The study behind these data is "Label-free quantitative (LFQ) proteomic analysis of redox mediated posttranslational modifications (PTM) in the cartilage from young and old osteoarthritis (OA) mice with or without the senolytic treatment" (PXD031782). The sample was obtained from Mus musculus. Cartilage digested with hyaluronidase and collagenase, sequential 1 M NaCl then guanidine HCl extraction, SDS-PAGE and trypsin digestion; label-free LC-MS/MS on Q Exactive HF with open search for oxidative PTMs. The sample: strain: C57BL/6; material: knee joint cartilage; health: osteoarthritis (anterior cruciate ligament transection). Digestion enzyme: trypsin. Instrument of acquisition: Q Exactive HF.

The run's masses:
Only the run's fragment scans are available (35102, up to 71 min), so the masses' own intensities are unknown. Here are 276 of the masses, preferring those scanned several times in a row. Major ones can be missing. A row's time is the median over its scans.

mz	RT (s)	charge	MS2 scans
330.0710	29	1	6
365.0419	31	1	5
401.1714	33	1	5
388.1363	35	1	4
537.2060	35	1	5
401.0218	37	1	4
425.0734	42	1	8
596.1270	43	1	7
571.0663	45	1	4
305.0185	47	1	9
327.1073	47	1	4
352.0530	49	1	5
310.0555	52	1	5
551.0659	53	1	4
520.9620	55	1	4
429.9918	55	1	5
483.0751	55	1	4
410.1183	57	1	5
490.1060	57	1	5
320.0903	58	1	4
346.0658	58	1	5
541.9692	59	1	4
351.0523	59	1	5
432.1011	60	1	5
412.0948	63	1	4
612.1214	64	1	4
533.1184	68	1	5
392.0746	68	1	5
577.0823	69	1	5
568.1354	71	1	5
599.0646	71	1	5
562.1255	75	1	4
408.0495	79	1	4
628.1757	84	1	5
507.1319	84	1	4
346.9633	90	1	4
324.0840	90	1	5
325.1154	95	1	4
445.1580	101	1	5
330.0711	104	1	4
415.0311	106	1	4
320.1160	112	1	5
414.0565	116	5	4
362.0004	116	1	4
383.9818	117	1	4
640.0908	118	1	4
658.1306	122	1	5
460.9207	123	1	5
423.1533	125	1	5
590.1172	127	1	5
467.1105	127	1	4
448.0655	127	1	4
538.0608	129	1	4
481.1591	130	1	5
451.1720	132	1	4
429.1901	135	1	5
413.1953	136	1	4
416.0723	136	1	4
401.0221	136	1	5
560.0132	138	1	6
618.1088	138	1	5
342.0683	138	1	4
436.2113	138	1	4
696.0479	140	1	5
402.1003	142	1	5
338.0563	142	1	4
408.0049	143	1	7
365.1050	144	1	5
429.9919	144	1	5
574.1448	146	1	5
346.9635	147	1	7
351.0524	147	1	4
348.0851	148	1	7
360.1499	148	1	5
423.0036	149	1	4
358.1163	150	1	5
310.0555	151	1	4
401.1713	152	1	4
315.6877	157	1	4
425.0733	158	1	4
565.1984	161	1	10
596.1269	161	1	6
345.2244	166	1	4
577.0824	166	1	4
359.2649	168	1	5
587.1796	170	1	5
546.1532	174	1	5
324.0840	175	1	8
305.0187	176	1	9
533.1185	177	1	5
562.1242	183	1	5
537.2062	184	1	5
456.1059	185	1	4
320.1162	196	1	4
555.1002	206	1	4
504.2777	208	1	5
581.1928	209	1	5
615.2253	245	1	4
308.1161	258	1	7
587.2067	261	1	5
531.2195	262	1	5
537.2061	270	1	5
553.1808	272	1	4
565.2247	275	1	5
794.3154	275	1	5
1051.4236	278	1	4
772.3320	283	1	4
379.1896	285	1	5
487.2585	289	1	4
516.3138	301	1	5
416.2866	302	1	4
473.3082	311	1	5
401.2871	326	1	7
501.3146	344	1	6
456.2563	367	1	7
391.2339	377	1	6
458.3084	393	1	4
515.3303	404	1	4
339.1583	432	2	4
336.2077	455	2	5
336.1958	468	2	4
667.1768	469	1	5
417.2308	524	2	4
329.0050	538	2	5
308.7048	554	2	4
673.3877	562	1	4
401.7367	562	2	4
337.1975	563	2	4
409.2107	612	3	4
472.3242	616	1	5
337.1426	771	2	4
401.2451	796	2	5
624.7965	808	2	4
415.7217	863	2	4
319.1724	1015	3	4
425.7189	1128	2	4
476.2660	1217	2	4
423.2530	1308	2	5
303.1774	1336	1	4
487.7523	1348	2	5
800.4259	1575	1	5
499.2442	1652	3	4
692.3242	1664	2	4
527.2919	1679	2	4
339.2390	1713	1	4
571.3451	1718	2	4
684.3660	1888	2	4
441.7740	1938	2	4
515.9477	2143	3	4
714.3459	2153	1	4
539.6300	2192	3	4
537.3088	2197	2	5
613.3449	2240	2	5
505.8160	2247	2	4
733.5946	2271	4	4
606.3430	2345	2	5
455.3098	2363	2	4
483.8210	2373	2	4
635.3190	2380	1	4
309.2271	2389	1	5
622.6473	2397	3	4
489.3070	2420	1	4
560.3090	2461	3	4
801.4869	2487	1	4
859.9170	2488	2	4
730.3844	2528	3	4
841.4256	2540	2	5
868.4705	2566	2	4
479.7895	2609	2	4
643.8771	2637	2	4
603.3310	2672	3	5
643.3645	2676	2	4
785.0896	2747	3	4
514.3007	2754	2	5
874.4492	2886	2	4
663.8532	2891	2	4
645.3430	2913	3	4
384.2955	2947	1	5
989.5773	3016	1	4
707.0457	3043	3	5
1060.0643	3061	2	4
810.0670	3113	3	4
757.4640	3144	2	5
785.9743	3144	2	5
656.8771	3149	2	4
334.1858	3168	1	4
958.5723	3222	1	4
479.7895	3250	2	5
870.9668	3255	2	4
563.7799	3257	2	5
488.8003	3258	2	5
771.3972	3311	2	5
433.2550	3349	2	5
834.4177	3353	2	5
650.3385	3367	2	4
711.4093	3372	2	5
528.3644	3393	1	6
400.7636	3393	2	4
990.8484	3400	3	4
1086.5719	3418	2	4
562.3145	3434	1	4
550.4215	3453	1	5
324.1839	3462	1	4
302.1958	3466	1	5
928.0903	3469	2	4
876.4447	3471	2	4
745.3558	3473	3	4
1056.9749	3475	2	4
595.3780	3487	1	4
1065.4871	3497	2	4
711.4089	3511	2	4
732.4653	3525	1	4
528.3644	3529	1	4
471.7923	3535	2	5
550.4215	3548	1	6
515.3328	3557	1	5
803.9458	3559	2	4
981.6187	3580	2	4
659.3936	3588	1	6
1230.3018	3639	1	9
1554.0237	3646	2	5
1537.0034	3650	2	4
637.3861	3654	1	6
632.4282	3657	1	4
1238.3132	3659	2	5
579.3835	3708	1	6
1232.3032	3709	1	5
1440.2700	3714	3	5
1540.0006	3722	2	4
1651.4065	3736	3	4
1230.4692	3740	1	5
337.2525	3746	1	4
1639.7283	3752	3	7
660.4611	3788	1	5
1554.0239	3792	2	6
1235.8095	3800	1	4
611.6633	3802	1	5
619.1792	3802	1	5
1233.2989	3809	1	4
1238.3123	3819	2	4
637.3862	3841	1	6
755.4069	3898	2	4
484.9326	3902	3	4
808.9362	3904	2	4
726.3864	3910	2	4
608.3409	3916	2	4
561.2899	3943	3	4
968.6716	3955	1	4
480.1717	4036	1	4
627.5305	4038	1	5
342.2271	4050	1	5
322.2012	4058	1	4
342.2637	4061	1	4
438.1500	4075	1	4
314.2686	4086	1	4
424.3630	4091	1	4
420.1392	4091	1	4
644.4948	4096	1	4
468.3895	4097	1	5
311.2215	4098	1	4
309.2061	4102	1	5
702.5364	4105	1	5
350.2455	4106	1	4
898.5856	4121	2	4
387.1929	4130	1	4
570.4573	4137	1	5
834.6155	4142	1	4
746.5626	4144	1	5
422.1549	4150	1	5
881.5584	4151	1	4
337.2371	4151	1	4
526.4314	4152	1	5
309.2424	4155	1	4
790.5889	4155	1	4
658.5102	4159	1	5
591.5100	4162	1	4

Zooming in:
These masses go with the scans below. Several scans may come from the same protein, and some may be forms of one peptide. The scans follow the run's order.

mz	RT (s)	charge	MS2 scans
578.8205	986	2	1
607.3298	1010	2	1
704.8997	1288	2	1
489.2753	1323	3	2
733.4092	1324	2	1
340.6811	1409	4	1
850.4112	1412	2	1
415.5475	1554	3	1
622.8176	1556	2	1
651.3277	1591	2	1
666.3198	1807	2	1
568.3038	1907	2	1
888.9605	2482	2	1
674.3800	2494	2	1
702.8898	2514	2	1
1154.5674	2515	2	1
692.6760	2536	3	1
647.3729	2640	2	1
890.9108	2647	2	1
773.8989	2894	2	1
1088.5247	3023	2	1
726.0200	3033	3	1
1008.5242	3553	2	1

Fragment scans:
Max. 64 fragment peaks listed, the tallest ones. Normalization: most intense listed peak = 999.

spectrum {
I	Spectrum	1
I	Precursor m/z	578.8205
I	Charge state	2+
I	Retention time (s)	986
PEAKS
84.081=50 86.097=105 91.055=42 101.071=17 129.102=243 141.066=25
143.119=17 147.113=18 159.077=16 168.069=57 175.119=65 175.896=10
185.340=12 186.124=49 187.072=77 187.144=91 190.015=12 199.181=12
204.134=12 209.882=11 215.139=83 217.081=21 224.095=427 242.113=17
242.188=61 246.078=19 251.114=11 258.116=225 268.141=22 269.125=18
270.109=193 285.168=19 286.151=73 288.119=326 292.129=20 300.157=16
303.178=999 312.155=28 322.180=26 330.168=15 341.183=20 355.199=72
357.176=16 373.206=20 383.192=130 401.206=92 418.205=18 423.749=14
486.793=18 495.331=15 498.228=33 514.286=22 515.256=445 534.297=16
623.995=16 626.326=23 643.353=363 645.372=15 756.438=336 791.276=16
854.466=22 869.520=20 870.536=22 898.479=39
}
Candidate peptides: {"ADTLLKPDQR": "confident"}
From: Titin (Ttn, A2ASS6)
Annotation:
175.119 → y(1)
303.178 → y(2)
418.205 → y(3)
515.256 → y(4)
643.353 → y(5)
322.180 → y(5) 2+
756.438 → y(6)
869.520 → y(7)
187.072 → b(2)
288.119 → b(3)
401.206 → b(4)
514.286 → b(5)
854.466 → b(8)
285.168 → y(2)-H2O
286.151 → y(2)-NH3
498.228 → y(4)-NH3
626.326 → y(5)-NH3
534.297 → y(9)-H2O 2+
270.109 → b(3)-H2O
383.192 → b(4)-H2O
159.077 → a(2)
373.206 → a(4)
187.144 → TL-CO internal
215.139 → TL internal
217.081 → DT internal
242.188 → LK internal
312.155 → DTL-H2O internal
330.168 → DTL internal
341.183 → KPD internal
84.081 → Imm-K-NH3
86.097 → Imm-L/I
101.071 → Imm-Q

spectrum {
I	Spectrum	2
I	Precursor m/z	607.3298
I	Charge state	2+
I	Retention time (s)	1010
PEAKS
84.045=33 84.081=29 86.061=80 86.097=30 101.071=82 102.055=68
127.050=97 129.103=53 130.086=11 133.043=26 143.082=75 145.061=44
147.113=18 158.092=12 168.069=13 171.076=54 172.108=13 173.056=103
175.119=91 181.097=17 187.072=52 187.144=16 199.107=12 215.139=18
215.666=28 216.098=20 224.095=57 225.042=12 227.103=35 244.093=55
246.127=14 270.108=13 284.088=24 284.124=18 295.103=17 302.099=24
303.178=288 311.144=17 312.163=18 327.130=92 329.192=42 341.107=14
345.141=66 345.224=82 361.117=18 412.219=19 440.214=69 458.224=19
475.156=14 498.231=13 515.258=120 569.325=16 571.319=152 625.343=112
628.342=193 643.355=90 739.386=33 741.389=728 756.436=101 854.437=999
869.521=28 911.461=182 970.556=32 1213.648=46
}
Compared with scan 1, this peptide measures about 57.02 Da heavier. Shared peaks include scan 1's y(1), y(2), y(4), y(5), y(6) and y(7). Shifted by that mass: that scan's b(2) to 244.093, b(3) to 345.141, b(4) to 458.224.
Candidate peptides: {"(+57.02)-ADTLLKPDQR": "likely"}
From: Titin (Ttn, A2ASS6), if the peptide is right
Annotation:
175.119 → y(1)
303.178 → y(2)
515.258 → y(4)
643.355 → y(5)
756.436 → y(6)
869.521 → y(7)
244.093 → b(2)
345.141 → b(3)
458.224 → b(4)
158.092 → y(1)-NH3
498.231 → y(4)-NH3
625.343 → y(5)-H2O
327.130 → b(3)-H2O
440.214 → b(4)-H2O
101.071 → a(1)
216.098 → a(2)
1213.648 → precursor
84.045 → Imm-Q-NH3
84.081 → Imm-K-NH3
86.097 → Imm-L/I

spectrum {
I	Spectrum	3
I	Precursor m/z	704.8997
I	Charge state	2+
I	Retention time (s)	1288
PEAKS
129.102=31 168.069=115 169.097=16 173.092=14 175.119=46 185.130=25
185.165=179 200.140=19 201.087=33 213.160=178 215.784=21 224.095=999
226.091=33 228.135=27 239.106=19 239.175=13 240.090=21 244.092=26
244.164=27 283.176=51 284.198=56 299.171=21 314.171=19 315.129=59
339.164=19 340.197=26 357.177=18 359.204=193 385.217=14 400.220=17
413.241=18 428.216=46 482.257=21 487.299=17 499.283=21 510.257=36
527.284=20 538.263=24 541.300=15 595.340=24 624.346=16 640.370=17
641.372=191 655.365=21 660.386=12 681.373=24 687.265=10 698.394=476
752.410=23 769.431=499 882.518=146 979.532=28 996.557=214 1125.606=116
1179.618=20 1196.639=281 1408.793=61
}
Candidate peptides: {"VLAENLAGPGKPSR": "confident"}
From: Titin (Ttn, A2ASS6)
Annotation:
175.119 → y(1)
359.204 → y(3)
487.299 → y(4)
641.372 → y(6)
698.394 → y(7)
769.431 → y(8)
385.217 → y(8) 2+
882.518 → y(9)
996.557 → y(10)
1125.606 → y(11)
1196.639 → y(12)
655.365 → y(13) 2+
213.160 → b(2)
284.198 → b(3)
413.241 → b(4)
527.284 → b(5)
640.370 → b(6)
624.346 → y(6)-NH3
681.373 → y(7)-NH3
752.410 → y(8)-NH3
979.532 → y(10)-NH3
1179.618 → y(12)-NH3
510.257 → b(5)-NH3
185.165 → a(2)
1408.793 → precursor
173.092 → AE-CO internal
185.130 → LA internal
200.140 → NL-CO internal
201.087 → AE internal
228.135 → NL internal
244.092 → EN internal
283.176 → PGK internal
299.171 → NLA internal
314.171 → LAE internal
315.129 → AEN internal
339.164 → ENL-H2O internal
340.197 → GPGK internal
357.177 → ENL internal
428.216 → LAEN internal

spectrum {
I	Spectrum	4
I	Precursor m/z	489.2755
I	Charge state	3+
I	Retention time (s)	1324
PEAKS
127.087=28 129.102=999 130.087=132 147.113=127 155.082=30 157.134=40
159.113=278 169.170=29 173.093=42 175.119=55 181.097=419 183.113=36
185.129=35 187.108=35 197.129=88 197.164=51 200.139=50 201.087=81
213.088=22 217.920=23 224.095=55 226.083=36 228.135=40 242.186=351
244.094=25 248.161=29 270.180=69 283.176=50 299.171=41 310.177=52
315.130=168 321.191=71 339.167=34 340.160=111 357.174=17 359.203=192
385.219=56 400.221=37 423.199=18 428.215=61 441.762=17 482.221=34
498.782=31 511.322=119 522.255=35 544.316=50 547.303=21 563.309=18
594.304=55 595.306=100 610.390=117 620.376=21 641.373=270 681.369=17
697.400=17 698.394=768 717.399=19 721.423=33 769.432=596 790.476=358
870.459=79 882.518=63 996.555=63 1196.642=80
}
Against scan 3, this peptide measures about 57.02 Da heavier. Shared peaks include scan 3's y(3), y(6), y(7), y(8), y(8) 2+, y(9), y(10) and y(12). Shifted by that mass: that scan's b(2) to 270.180, b(6) to 697.400, y(4) to 544.316 (y(5) here).
Candidate peptides: {"(+57.02)-VLAENLAGPGKPSR": "likely"}
From: Titin (Ttn, A2ASS6), if the peptide is right
Annotation:
175.119 → y(1)
359.203 → y(3)
544.316 → y(5)
641.373 → y(6)
321.191 → y(6) 2+
698.394 → y(7)
769.432 → y(8)
385.219 → y(8) 2+
882.518 → y(9)
441.762 → y(9) 2+
996.555 → y(10)
498.782 → y(10) 2+
563.309 → y(11) 2+
1196.642 → y(12)
270.180 → b(2)
697.400 → b(6)
681.369 → y(7)-NH3
129.102 → a(1)
242.186 → a(2)
127.087 → GP-CO internal
155.082 → GP internal
157.134 → LA-CO internal
173.093 → AE-CO internal
185.129 → LA internal
200.139 → NL-CO internal
201.087 → AE internal
226.083 → EN-H2O internal
228.135 → NL internal
244.094 → EN internal
283.176 → PGK internal
299.171 → NLA internal
315.130 → AEN internal
339.167 → ENL-H2O internal
357.174 → ENL internal
428.215 → LAEN internal

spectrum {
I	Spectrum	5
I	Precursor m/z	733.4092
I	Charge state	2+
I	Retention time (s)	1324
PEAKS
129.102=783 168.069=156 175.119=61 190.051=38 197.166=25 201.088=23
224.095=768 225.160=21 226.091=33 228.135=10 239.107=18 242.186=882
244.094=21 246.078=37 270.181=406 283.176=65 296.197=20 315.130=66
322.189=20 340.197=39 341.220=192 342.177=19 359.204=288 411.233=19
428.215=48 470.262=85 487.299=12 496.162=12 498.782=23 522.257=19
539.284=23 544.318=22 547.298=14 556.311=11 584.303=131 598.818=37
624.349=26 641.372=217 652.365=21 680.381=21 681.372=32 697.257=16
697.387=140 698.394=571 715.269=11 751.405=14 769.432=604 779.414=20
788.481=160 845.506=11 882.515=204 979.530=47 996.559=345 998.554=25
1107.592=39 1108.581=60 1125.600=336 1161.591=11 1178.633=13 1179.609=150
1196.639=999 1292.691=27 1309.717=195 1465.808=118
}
Against scan 3, the neutral mass is about 57.02 Da heavier. Shared peaks include scan 3's y(4), y(6), y(7), y(8), y(9), y(10), y(11) and y(12). Moved by the same mass: scan 3's b(2) to 270.181, b(3) to 341.220, b(4) to 470.262, b(5) to 584.303, b(6) to 697.387.
Candidate peptides: {"(+57.02)-VLAENLAGPGKPSR": "probable"}
From: Titin (Ttn, A2ASS6)
Annotation:
175.119 → y(1)
359.204 → y(3)
487.299 → y(4)
544.318 → y(5)
641.372 → y(6)
698.394 → y(7)
769.432 → y(8)
882.515 → y(9)
996.559 → y(10)
498.782 → y(10) 2+
1125.600 → y(11)
1196.639 → y(12)
598.818 → y(12) 2+
1309.717 → y(13)
270.181 → b(2)
341.220 → b(3)
470.262 → b(4)
584.303 → b(5)
697.387 → b(6)
342.177 → y(3)-NH3
624.349 → y(6)-NH3
680.381 → y(7)-H2O
681.372 → y(7)-NH3
1107.592 → y(11)-H2O
1108.581 → y(11)-NH3
1178.633 → y(12)-H2O
1179.609 → y(12)-NH3
1292.691 → y(13)-NH3
751.405 → b(7)-NH3
129.102 → a(1)
242.186 → a(2)
556.311 → a(5)
1465.808 → precursor
201.088 → AE internal
228.135 → NL internal
244.094 → EN internal
283.176 → PGK internal
315.130 → AEN internal
340.197 → GPGK internal
428.215 → LAEN internal

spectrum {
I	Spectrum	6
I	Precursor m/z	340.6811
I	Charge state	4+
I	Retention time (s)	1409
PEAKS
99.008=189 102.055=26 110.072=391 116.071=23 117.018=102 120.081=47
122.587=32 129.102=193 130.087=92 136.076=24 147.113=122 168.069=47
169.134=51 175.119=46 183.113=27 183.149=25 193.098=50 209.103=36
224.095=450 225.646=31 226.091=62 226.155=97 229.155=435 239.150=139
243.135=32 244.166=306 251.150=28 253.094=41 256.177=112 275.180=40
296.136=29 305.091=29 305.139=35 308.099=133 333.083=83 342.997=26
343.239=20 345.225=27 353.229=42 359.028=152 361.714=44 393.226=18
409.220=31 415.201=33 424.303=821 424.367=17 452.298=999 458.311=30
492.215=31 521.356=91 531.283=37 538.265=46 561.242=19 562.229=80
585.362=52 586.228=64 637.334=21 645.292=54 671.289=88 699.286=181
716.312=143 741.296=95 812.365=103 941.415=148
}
Candidate peptides: {"NDHISAHLEVPK": "probable"}
From: Titin (Ttn, A2ASS6)
Annotation:
147.113 → y(1)
244.166 → y(2)
122.587 → y(2) 2+
343.239 → y(3)
585.362 → y(5)
361.714 → y(6) 2+
129.102 → y(1)-H2O
130.087 → y(1)-NH3
226.155 → y(2)-H2O
102.055 → Imm-E
110.072 → Imm-H

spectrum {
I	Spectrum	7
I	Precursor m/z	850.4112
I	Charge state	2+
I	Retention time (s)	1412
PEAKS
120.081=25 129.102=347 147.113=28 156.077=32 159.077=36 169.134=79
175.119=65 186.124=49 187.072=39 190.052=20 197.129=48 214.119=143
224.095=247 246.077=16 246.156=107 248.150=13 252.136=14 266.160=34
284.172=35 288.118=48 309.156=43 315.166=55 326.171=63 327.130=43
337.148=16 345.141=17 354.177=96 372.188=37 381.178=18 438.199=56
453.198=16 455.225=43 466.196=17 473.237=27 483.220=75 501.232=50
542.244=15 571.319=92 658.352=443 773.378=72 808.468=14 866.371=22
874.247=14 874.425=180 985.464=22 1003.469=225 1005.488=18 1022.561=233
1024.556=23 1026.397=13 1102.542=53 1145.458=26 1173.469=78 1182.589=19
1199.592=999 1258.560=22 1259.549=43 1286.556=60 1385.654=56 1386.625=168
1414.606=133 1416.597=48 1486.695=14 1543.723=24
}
Candidate peptides: {"(+57.02)-VGTGEPVETDSPVEAR": "probable"}
From: Titin (Ttn, A2ASS6)
Annotation:
175.119 → y(1)
246.156 → y(2)
571.319 → y(5)
658.352 → y(6)
773.378 → y(7)
874.425 → y(8)
1003.469 → y(9)
1102.542 → y(10)
1199.592 → y(11)
1385.654 → y(13)
1486.695 → y(14)
1543.723 → y(15)
214.119 → b(2)
315.166 → b(3)
372.188 → b(4)
501.232 → b(5)
985.464 → y(9)-H2O
354.177 → b(4)-H2O
483.220 → b(5)-H2O
129.102 → a(1)
186.124 → a(2)
473.237 → a(5)
159.077 → GT internal
169.134 → PV-CO internal
187.072 → GE internal
197.129 → PV internal
288.118 → TGE internal
326.171 → EPV internal
345.141 → GTGE internal
542.244 → PVETD internal

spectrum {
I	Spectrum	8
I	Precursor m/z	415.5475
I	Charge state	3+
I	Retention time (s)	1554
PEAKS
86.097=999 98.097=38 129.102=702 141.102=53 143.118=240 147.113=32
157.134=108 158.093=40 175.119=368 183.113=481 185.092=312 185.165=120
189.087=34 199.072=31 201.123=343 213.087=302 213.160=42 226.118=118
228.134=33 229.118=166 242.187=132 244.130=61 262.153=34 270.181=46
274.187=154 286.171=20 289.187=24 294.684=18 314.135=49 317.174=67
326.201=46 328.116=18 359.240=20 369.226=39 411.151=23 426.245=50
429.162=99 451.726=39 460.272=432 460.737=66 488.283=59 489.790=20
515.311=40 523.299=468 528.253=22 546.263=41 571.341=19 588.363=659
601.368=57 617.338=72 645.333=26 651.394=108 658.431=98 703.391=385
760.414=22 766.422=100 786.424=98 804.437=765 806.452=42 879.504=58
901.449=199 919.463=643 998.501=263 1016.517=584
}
Candidate peptides: {"LDPDTDKWVR": "confident"}
From: Titin (Ttn, A2ASS6)
Annotation:
175.119 → y(1)
274.187 → y(2)
460.272 → y(3)
588.363 → y(4)
294.684 → y(4) 2+
703.391 → y(5)
804.437 → y(6)
919.463 → y(7)
1016.517 → y(8)
229.118 → b(2)
158.093 → y(1)-NH3
571.341 → y(4)-NH3
286.171 → y(4)-NH3 2+
786.424 → y(6)-H2O
901.449 → y(7)-H2O
451.726 → y(7)-NH3 2+
998.501 → y(8)-H2O
201.123 → a(2)
185.092 → DP-CO internal
213.087 → DP internal
244.130 → DK internal
314.135 → PDT internal
328.116 → DPD internal
429.162 → DPDT internal
86.097 → Imm-L/I

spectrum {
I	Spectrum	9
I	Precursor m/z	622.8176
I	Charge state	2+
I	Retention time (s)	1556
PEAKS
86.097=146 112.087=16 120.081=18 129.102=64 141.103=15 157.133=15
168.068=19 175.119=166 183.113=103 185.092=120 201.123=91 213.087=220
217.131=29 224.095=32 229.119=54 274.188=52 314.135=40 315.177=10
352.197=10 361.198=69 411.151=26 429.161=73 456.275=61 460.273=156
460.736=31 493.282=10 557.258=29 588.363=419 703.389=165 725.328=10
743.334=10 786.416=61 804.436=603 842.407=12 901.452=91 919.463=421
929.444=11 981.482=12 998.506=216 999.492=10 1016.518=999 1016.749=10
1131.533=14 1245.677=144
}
Same neutral mass as scan 8, in a different charge state and at about the same time. Shared peaks include scan 8's b(2), y(1), y(2), y(4), y(5), y(6), y(7) and y(8).
Candidate peptides: {"LDPDTDKWVR": "confident"}
From: Titin (Ttn, A2ASS6)
Annotation:
175.119 → y(1)
274.188 → y(2)
588.363 → y(4)
703.389 → y(5)
352.197 → y(5) 2+
804.436 → y(6)
919.463 → y(7)
1016.518 → y(8)
229.119 → b(2)
901.452 → y(7)-H2O
998.506 → y(8)-H2O
999.492 → y(8)-NH3
201.123 → a(2)
185.092 → DP-CO internal
213.087 → DP internal
314.135 → PDT internal
429.161 → DPDT internal
557.258 → PDTDK internal
743.334 → PDTDKW internal
86.097 → Imm-L/I
112.087 → Imm-R-NH3

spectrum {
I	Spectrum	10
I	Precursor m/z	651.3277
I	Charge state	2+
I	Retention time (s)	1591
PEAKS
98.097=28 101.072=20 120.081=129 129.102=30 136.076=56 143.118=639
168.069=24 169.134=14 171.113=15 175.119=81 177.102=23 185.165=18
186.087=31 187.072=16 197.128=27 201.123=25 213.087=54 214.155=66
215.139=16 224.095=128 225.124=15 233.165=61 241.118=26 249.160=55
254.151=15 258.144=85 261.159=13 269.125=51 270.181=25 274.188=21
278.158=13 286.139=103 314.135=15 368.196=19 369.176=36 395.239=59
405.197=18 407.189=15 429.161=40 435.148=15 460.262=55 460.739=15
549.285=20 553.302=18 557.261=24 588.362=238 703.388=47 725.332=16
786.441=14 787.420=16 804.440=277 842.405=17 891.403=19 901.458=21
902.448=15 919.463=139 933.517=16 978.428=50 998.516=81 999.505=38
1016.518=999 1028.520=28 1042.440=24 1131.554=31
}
Relative to scan 8, the neutral mass is about 57.02 Da heavier. Shared peaks include scan 8's y(1), y(2), y(3), y(4), y(5), y(6), y(7) and y(8). Shifted by that mass: that scan's b(2) to 286.139.
Candidate peptides: {"(+57.02)-LDPDTDKWVR": "probable"}
From: Titin (Ttn, A2ASS6)
Annotation:
175.119 → y(1)
274.188 → y(2)
460.262 → y(3)
588.362 → y(4)
703.388 → y(5)
804.440 → y(6)
919.463 → y(7)
1016.518 → y(8)
1131.554 → y(9)
171.113 → b(1)
286.139 → b(2)
901.458 → y(7)-H2O
998.516 → y(8)-H2O
143.118 → a(1)
258.144 → a(2)
213.087 → DP internal
314.135 → PDT internal
429.161 → DPDT internal
557.261 → PDTDK internal

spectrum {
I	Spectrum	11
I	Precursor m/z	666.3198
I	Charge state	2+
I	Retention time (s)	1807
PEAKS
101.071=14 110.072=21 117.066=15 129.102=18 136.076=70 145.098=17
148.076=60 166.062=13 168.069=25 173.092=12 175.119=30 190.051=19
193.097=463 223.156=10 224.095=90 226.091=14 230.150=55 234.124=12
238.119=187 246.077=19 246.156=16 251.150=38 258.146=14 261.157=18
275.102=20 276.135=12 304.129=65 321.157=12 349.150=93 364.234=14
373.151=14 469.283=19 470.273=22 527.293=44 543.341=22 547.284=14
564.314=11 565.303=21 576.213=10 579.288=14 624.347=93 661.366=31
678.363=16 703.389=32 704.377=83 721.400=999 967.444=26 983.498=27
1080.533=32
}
Candidate peptides: {"(+57.02)-YQFDPPGPPTR": "likely"}
From: Titin (Ttn, A2ASS6), if the peptide is right
Annotation:
175.119 → y(1)
470.273 → y(4)
527.293 → y(5)
624.347 → y(6)
721.400 → y(7)
983.498 → y(9)
349.150 → b(2)
703.389 → y(7)-H2O
704.377 → y(7)-NH3
193.097 → a(1)
321.157 → a(2)
276.135 → QF internal
101.071 → Imm-Q
136.076 → Imm-Y

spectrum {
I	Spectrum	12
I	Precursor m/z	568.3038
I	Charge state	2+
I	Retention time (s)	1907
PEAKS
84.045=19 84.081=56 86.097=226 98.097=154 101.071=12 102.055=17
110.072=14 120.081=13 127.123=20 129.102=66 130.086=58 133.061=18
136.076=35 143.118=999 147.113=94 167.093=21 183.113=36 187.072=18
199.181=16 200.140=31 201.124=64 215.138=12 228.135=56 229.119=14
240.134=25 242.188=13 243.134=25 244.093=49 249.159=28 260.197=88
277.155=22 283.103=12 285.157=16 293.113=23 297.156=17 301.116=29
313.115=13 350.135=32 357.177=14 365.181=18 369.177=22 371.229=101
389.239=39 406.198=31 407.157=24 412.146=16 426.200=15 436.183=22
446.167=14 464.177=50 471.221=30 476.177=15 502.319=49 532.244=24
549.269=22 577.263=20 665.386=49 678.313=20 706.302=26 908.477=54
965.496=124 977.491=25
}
Candidate peptides: {"(+57.02)-IGGGEYIELK": "likely"}
From: Titin (Ttn, A2ASS6), if the peptide is right
Annotation:
147.113 → y(1)
260.197 → y(2)
389.239 → y(3)
502.319 → y(4)
665.386 → y(5)
908.477 → y(8)
965.496 → y(9)
228.135 → b(2)
285.157 → b(3)
471.221 → b(5)
129.102 → y(1)-H2O
130.086 → y(1)-NH3
242.188 → y(2)-H2O
371.229 → y(3)-H2O
143.118 → a(1)
200.140 → a(2)
187.072 → GE internal
215.138 → IE-CO internal
243.134 → IE internal
244.093 → GGE internal
249.159 → YI-CO internal
277.155 → YI internal
293.113 → EY internal
301.116 → GGGE internal
350.135 → GEY internal
406.198 → EYI internal
407.157 → GGEY internal
84.045 → Imm-E-H2O
84.081 → Imm-K-NH3
86.097 → Imm-L/I
102.055 → Imm-E
136.076 → Imm-Y

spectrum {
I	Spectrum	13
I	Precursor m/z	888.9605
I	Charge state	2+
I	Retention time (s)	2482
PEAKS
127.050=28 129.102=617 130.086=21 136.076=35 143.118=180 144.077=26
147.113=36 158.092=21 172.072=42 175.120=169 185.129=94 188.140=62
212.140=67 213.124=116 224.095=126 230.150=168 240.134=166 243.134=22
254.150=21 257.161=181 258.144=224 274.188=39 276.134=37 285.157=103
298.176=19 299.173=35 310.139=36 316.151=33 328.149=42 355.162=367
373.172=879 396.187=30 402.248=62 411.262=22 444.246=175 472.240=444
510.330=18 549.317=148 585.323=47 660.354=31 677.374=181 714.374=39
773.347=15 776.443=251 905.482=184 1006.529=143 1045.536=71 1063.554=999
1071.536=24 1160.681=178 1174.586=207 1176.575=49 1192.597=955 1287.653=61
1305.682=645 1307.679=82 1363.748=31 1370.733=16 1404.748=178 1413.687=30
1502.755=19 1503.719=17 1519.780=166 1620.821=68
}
Candidate peptides: {"(+57.02)-VTDVIEGTEVQFQVR": "probable"}
From: Titin (Ttn, A2ASS6)
Annotation:
175.120 → y(1)
274.188 → y(2)
402.248 → y(3)
549.317 → y(4)
677.374 → y(5)
776.443 → y(6)
905.482 → y(7)
1006.529 → y(8)
1063.554 → y(9)
1192.597 → y(10)
1305.682 → y(11)
1404.748 → y(12)
1519.780 → y(13)
1620.821 → y(14)
258.144 → b(2)
373.172 → b(3)
472.240 → b(4)
585.323 → b(5)
714.374 → b(6)
1503.719 → b(13)
158.092 → y(1)-NH3
257.161 → y(2)-NH3
660.354 → y(5)-NH3
444.246 → y(7)-H2O 2+
1045.536 → y(9)-H2O
1174.586 → y(10)-H2O
1502.755 → y(13)-NH3
240.134 → b(2)-H2O
355.162 → b(3)-H2O
129.102 → a(1)
230.150 → a(2)
243.134 → IE internal
276.134 → QF internal
316.151 → TDV internal

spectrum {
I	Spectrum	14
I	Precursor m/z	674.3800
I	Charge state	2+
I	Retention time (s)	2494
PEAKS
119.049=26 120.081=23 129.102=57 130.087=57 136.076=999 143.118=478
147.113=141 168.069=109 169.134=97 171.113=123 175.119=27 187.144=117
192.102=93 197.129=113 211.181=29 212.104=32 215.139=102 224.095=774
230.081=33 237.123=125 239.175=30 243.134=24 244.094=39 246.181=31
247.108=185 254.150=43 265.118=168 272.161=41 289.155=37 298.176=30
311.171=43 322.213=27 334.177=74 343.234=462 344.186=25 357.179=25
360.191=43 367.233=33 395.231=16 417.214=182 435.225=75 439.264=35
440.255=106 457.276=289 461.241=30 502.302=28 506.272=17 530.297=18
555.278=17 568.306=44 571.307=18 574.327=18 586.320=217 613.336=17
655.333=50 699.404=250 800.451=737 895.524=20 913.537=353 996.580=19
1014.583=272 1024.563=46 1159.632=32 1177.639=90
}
Candidate peptides: {"GIYTLTLENPVK": "confident"}
From: Titin (Ttn, A2ASS6)
Annotation:
147.113 → y(1)
246.181 → y(2)
343.234 → y(3)
457.276 → y(4)
586.320 → y(5)
699.404 → y(6)
800.451 → y(7)
913.537 → y(8)
1014.583 → y(9)
1177.639 → y(10)
171.113 → b(2)
334.177 → b(3)
435.225 → b(4)
129.102 → y(1)-H2O
130.087 → y(1)-NH3
439.264 → y(4)-H2O
440.255 → y(4)-NH3
568.306 → y(5)-H2O
895.524 → y(8)-H2O
996.580 → y(9)-H2O
1159.632 → y(10)-H2O
417.214 → b(4)-H2O
530.297 → b(5)-H2O
143.118 → a(2)
169.134 → PV-CO internal
187.144 → TL-CO internal
197.129 → PV internal
212.104 → NP internal
215.139 → TL internal
237.123 → YT-CO internal
243.134 → LE internal
244.094 → EN internal
247.108 → YT-H2O internal
265.118 → YT internal
311.171 → NPV internal
357.179 → LEN internal
136.076 → Imm-Y

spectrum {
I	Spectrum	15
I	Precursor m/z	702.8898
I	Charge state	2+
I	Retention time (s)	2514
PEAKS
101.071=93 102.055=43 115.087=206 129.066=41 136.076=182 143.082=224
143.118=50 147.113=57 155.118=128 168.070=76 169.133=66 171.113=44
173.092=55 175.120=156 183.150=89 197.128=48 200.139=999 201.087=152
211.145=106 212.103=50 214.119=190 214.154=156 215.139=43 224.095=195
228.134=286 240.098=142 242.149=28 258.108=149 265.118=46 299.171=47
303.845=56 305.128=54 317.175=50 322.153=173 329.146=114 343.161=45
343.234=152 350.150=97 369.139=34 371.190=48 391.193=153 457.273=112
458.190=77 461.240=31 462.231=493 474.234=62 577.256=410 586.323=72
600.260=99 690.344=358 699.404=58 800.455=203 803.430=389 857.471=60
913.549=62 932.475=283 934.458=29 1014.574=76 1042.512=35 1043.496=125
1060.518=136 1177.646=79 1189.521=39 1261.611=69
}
Against scan 14, this peptide measures about 57.02 Da heavier. Shared peaks include that scan's y(3), y(4), y(5), y(6), y(7), y(8), y(9) and y(10). Moved by the same mass: scan 14's b(2) to 228.134, b(3) to 391.193.
Candidate peptides: {"(+57.02)-GIYTLTLENPVK": "likely"}
From: Titin (Ttn, A2ASS6), if the peptide is right
Annotation:
147.113 → y(1)
343.234 → y(3)
457.273 → y(4)
586.323 → y(5)
699.404 → y(6)
800.455 → y(7)
913.549 → y(8)
1014.574 → y(9)
1177.646 → y(10)
228.134 → b(2)
391.193 → b(3)
474.234 → b(4)-H2O
200.139 → a(2)
102.055 → Imm-E
136.076 → Imm-Y

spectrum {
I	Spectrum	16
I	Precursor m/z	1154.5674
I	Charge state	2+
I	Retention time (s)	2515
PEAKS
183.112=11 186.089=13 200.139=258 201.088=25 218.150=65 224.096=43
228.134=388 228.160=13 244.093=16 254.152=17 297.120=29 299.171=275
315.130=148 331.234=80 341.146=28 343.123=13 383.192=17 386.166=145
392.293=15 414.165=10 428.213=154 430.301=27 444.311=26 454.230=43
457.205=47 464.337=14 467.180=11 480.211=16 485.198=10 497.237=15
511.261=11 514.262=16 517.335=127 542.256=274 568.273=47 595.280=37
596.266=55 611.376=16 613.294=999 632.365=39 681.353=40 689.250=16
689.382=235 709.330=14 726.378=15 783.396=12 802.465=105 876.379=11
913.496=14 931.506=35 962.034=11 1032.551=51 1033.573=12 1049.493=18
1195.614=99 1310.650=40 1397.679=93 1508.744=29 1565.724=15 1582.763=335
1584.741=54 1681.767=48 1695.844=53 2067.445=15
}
Candidate peptides: {"(+57.02)-VAAENAIGQSDYTEIGDSVLAK": "likely"}
From: Titin (Ttn, A2ASS6), if the peptide is right
Annotation:
218.150 → y(2)
331.234 → y(3)
430.301 → y(4)
517.335 → y(5)
632.365 → y(6)
689.382 → y(7)
802.465 → y(8)
931.506 → y(9)
1032.551 → y(10)
1195.614 → y(11)
1310.650 → y(12)
1397.679 → y(13)
1582.763 → y(15)
1695.844 → y(16)
228.134 → b(2)
299.171 → b(3)
428.213 → b(4)
542.256 → b(5)
613.294 → b(6)
726.378 → b(7)
783.396 → b(8)
913.496 → y(9)-H2O
1565.724 → y(15)-NH3
595.280 → b(6)-H2O
596.266 → b(6)-NH3
200.139 → a(2)
514.262 → a(5)
186.089 → NA internal
201.088 → AE internal
244.093 → EN internal
297.120 → AEN-H2O internal
315.130 → AEN internal
386.166 → AAEN internal
467.180 → SDYT internal

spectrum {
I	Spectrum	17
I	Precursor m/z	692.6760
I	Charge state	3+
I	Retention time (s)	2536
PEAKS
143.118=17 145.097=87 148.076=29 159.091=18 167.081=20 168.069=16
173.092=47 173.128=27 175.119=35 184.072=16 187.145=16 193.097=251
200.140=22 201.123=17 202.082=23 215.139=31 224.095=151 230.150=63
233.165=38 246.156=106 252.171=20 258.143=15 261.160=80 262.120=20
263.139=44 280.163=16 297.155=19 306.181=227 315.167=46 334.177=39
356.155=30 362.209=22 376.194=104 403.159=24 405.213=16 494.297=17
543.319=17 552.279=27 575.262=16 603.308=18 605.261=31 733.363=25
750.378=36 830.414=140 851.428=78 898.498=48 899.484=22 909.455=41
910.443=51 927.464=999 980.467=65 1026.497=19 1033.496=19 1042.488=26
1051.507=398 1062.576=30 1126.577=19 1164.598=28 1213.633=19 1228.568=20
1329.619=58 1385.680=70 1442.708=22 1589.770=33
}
Candidate peptides: {"TANSIFLTWDPPKNDGGSR": "confident"}
From: Titin (Ttn, A2ASS6)
Annotation:
175.119 → y(1)
376.194 → y(4)
605.261 → y(6)
733.363 → y(7)
830.414 → y(8)
927.464 → y(9)
1042.488 → y(10)
1228.568 → y(11)
1329.619 → y(12)
1442.708 → y(13)
1589.770 → y(14)
173.092 → b(2)
909.455 → y(9)-H2O
910.443 → y(9)-NH3
356.155 → b(4)-H2O
145.097 → a(2)
173.128 → SI-CO internal
184.072 → NS-H2O internal
187.145 → LT-CO internal
201.123 → SI internal
202.082 → NS internal
215.139 → LT internal
233.165 → IF-CO internal
261.160 → IF internal
297.155 → NSI-H2O internal
315.167 → NSI internal
362.209 → FLT internal
403.159 → TWD internal
552.279 → PPKND internal
159.091 → Imm-W

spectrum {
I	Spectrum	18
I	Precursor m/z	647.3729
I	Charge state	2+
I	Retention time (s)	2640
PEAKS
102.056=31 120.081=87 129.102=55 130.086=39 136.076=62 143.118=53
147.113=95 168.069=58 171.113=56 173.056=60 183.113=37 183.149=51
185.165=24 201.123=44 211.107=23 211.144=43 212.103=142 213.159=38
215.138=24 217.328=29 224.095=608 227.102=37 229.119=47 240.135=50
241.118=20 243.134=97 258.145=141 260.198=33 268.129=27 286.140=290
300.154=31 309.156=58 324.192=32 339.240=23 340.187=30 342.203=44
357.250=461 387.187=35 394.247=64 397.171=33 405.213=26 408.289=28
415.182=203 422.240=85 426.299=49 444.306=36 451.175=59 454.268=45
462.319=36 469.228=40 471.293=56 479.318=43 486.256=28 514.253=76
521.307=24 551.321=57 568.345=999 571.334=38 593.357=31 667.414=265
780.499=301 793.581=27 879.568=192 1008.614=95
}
Candidate peptides: {"DGLEVIVPNPIK": "confident"}
From: Titin (Ttn, A2ASS6)
Annotation:
147.113 → y(1)
260.198 → y(2)
357.250 → y(3)
471.293 → y(4)
568.345 → y(5)
667.414 → y(6)
780.499 → y(7)
879.568 → y(8)
1008.614 → y(9)
173.056 → b(2)
286.140 → b(3)
415.182 → b(4)
514.253 → b(5)
129.102 → y(1)-H2O
130.086 → y(1)-NH3
339.240 → y(3)-H2O
454.268 → y(4)-NH3
551.321 → y(5)-NH3
268.129 → b(3)-H2O
397.171 → b(4)-H2O
258.145 → a(3)
387.187 → a(4)
486.256 → a(5)
143.118 → GL-CO internal
171.113 → GL internal
183.149 → PI-CO internal
185.165 → VI-CO internal
201.123 → EV-CO internal
211.107 → EV-H2O internal
211.144 → PI internal
212.103 → PN internal
213.159 → VI internal
215.138 → LE-CO internal
229.119 → EV internal
243.134 → LE internal
300.154 → GLE internal
309.156 → PNP internal
324.192 → LEV-H2O internal
342.203 → LEV internal
422.240 → PNPI internal
102.056 → Imm-E

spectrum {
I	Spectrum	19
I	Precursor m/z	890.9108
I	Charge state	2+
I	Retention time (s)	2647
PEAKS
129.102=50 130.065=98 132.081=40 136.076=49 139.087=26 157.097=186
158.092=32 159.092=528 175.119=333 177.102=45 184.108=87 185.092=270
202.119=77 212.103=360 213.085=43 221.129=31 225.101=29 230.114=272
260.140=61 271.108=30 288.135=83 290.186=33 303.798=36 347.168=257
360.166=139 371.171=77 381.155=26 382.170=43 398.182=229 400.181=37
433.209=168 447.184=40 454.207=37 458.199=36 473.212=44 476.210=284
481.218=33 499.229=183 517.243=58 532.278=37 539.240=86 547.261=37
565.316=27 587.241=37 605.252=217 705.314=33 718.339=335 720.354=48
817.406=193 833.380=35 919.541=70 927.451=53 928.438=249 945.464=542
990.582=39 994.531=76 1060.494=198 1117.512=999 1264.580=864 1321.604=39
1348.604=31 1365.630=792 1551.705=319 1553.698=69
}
Candidate peptides: {"(+57.02)-ATWTFGDQVLEEGDR": "likely"}
From: Titin (Ttn, A2ASS6), if the peptide is right
Annotation:
175.119 → y(1)
347.168 → y(3)
476.210 → y(4)
605.252 → y(5)
718.339 → y(6)
817.406 → y(7)
945.464 → y(8)
1060.494 → y(9)
1117.512 → y(10)
1264.580 → y(11)
1365.630 → y(12)
1551.705 → y(13)
230.114 → b(2)
517.243 → b(4)
158.092 → y(1)-NH3
458.199 → y(4)-H2O
587.241 → y(5)-H2O
927.451 → y(8)-H2O
928.438 → y(8)-NH3
1348.604 → y(12)-NH3
212.103 → b(2)-H2O
398.182 → b(3)-H2O
499.229 → b(4)-H2O
202.119 → a(2)
260.140 → TW-CO internal
288.135 → TW internal
400.181 → GDQV internal
159.092 → Imm-W

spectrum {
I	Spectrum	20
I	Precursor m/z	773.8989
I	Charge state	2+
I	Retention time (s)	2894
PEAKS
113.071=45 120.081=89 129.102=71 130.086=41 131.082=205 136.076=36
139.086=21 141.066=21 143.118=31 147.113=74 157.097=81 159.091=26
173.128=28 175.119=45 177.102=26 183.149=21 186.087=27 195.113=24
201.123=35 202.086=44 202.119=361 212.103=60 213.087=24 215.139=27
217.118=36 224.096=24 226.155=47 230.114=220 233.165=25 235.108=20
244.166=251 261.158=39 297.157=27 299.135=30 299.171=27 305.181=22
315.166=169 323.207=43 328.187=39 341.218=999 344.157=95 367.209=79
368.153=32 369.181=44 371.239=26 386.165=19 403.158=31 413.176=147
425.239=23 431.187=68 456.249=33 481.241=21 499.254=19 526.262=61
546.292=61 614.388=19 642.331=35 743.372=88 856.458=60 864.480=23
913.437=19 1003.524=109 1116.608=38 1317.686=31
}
Candidate peptides: {"(+57.02)-TANSIFLTWDPPK": "likely"}
From: Titin (Ttn, A2ASS6), if the peptide is right
Annotation:
147.113 → y(1)
244.166 → y(2)
341.218 → y(3)
456.249 → y(4)
642.331 → y(5)
743.372 → y(6)
856.458 → y(7)
1003.524 → y(8)
1116.608 → y(9)
1317.686 → y(11)
230.114 → b(2)
344.157 → b(3)
431.187 → b(4)
129.102 → y(1)-H2O
130.086 → y(1)-NH3
226.155 → y(2)-H2O
323.207 → y(3)-H2O
212.103 → b(2)-H2O
413.176 → b(4)-H2O
526.262 → b(5)-H2O
131.082 → a(1)
202.119 → a(2)
173.128 → SI-CO internal
186.087 → AN internal
195.113 → PP internal
201.123 → SI internal
213.087 → DP internal
215.139 → LT internal
233.165 → IF-CO internal
261.158 → IF internal
297.157 → NSI-H2O internal
315.166 → NSI internal
403.158 → TWD internal
120.081 → Imm-F
159.091 → Imm-W

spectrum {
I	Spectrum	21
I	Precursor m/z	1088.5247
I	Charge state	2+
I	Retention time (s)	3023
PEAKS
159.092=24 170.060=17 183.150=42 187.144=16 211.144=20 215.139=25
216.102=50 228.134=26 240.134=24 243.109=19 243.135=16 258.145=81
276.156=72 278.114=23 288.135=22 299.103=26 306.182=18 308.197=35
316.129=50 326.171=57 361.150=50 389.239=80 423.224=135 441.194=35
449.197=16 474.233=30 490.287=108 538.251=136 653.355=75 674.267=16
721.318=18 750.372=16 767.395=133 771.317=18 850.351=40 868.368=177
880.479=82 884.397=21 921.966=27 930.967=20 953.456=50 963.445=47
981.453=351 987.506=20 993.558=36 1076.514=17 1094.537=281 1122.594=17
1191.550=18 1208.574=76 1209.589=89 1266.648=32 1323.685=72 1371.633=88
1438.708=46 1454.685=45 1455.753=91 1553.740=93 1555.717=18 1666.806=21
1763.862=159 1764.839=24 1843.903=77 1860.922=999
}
Candidate peptides: {"WEPPLDDGGSEIINYTLEK": "confident"}
From: Titin (Ttn, A2ASS6)
Annotation:
276.156 → y(2)
389.239 → y(3)
490.287 → y(4)
653.355 → y(5)
767.395 → y(6)
880.479 → y(7)
993.558 → y(8)
1122.594 → y(9)
1266.648 → y(11)
1323.685 → y(12)
1438.708 → y(13)
1553.740 → y(14)
1666.806 → y(15)
1763.862 → y(16)
1860.922 → y(17)
930.967 → y(17) 2+
316.129 → b(2)
258.145 → y(2)-H2O
750.372 → y(6)-NH3
1843.903 → y(17)-NH3
921.966 → y(17)-H2O 2+
288.135 → a(2)
183.150 → PL-CO internal
187.144 → TL-CO internal
211.144 → PL internal
215.139 → TL internal
228.134 → IN internal
243.135 → EI internal
278.114 → NY internal
308.197 → PPL internal
326.171 → PLD internal
423.224 → PPLD internal
538.251 → PPLDD internal
159.092 → Imm-W

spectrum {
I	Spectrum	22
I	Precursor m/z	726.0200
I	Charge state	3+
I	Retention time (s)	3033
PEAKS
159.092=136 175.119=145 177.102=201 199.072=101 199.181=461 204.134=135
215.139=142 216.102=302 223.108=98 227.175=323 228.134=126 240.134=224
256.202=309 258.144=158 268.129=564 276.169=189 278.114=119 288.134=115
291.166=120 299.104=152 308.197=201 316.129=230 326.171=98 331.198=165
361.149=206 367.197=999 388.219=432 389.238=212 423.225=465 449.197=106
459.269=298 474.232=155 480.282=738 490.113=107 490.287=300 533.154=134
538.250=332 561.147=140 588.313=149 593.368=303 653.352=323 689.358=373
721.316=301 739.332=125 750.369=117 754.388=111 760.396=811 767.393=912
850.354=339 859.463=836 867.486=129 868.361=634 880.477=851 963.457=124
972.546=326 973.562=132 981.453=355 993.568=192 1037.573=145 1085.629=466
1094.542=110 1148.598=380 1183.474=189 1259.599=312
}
Same neutral mass as scan 21, in a different charge state and at about the same time. Recurring here: that scan's b(2), y(3), y(4), y(5), y(6), y(7) and y(8).
Candidate peptides: {"WEPPLDDGGSEIINYTLEK": "probable"}
From: Titin (Ttn, A2ASS6)
Annotation:
389.238 → y(3)
490.287 → y(4)
653.352 → y(5)
767.393 → y(6)
880.477 → y(7)
993.568 → y(8)
316.129 → b(2)
258.144 → y(2)-H2O
750.369 → y(6)-NH3
288.134 → a(2)
308.197 → PPL internal
326.171 → PLD internal
423.225 → PPLD internal
538.250 → PPLDD internal
159.092 → Imm-W

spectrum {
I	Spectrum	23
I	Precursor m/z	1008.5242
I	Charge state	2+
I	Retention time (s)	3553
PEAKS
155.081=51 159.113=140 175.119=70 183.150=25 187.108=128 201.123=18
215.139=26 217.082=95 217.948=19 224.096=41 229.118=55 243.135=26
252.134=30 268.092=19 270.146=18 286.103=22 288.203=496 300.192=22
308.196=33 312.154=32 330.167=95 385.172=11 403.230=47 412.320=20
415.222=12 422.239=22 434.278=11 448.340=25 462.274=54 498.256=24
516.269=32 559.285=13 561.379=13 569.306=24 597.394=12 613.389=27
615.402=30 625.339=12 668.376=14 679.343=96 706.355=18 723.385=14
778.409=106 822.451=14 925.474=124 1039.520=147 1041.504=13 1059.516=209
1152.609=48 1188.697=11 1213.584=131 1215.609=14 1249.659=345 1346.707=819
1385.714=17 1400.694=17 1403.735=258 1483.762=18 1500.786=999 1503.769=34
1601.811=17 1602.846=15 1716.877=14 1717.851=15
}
Candidate peptides: {"SVLDTPGPPINFVFEDIR": "confident"}
From: Titin (Ttn, A2ASS6)
Annotation:
175.119 → y(1)
288.203 → y(2)
403.230 → y(3)
679.343 → y(5)
778.409 → y(6)
925.474 → y(7)
1039.520 → y(8)
1152.609 → y(9)
1249.659 → y(10)
625.339 → y(10) 2+
1346.707 → y(11)
1403.735 → y(12)
1500.786 → y(13)
1716.877 → y(15)
187.108 → b(2)
300.192 → b(3)
415.222 → b(4)
516.269 → b(5)
1385.714 → y(12)-H2O
1483.762 → y(13)-NH3
498.256 → b(5)-H2O
159.113 → a(2)
155.081 → PG internal
201.123 → LD-CO internal
217.082 → DT internal
229.118 → LD internal
252.134 → PGP internal
308.196 → PPI internal
312.154 → LDT-H2O internal
330.167 → LDT internal
422.239 → PPIN internal
462.274 → PGPPI internal
569.306 → PPINF internal
668.376 → PPINFV internal

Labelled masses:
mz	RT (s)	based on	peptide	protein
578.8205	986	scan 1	ADTLLKPDQR	Ttn
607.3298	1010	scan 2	(+57.02)-ADTLLKPDQR (uncertain)	Ttn, if the peptide is right
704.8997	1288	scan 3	VLAENLAGPGKPSR	Ttn
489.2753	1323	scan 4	(+57.02)-VLAENLAGPGKPSR (uncertain)	Ttn, if the peptide is right
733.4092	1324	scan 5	(+57.02)-VLAENLAGPGKPSR	Ttn
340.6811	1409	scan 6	NDHISAHLEVPK	Ttn
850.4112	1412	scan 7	(+57.02)-VGTGEPVETDSPVEAR	Ttn
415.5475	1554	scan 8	LDPDTDKWVR	Ttn
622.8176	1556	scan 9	LDPDTDKWVR	Ttn
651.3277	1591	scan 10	(+57.02)-LDPDTDKWVR	Ttn
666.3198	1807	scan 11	(+57.02)-YQFDPPGPPTR (uncertain)	Ttn, if the peptide is right
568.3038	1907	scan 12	(+57.02)-IGGGEYIELK (uncertain)	Ttn, if the peptide is right
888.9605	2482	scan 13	(+57.02)-VTDVIEGTEVQFQVR	Ttn
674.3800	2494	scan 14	GIYTLTLENPVK	Ttn
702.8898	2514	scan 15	(+57.02)-GIYTLTLENPVK (uncertain)	Ttn, if the peptide is right
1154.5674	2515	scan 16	(+57.02)-VAAENAIGQSDYTEIGDSVLAK (uncertain)	Ttn, if the peptide is right
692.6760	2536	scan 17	TANSIFLTWDPPKNDGGSR	Ttn
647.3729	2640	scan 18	DGLEVIVPNPIK	Ttn
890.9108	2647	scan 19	(+57.02)-ATWTFGDQVLEEGDR (uncertain)	Ttn, if the peptide is right
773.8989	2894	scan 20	(+57.02)-TANSIFLTWDPPK (uncertain)	Ttn, if the peptide is right
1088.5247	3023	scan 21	WEPPLDDGGSEIINYTLEK	Ttn
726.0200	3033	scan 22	WEPPLDDGGSEIINYTLEK	Ttn
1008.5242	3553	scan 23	SVLDTPGPPINFVFEDIR	Ttn

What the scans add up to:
- Scans 1, 3, 5, 6, 7, 8, 9, 10, 13, 14, 17, 18, 21, 22 and 23: 11 peptides of Titin (Ttn, A2ASS6). These scans cover residues 14959-14974, 15191-15202, 15252-15263, 15389-15407, 15516-15525, 15711-15720, 15746-15759, 16034-16048, 16226-16237, 16586-16603 and 16611-16629 of its 35213 residues. Scans 2, 4, 11, 12, 15, 16, 19 and 20 may belong here too.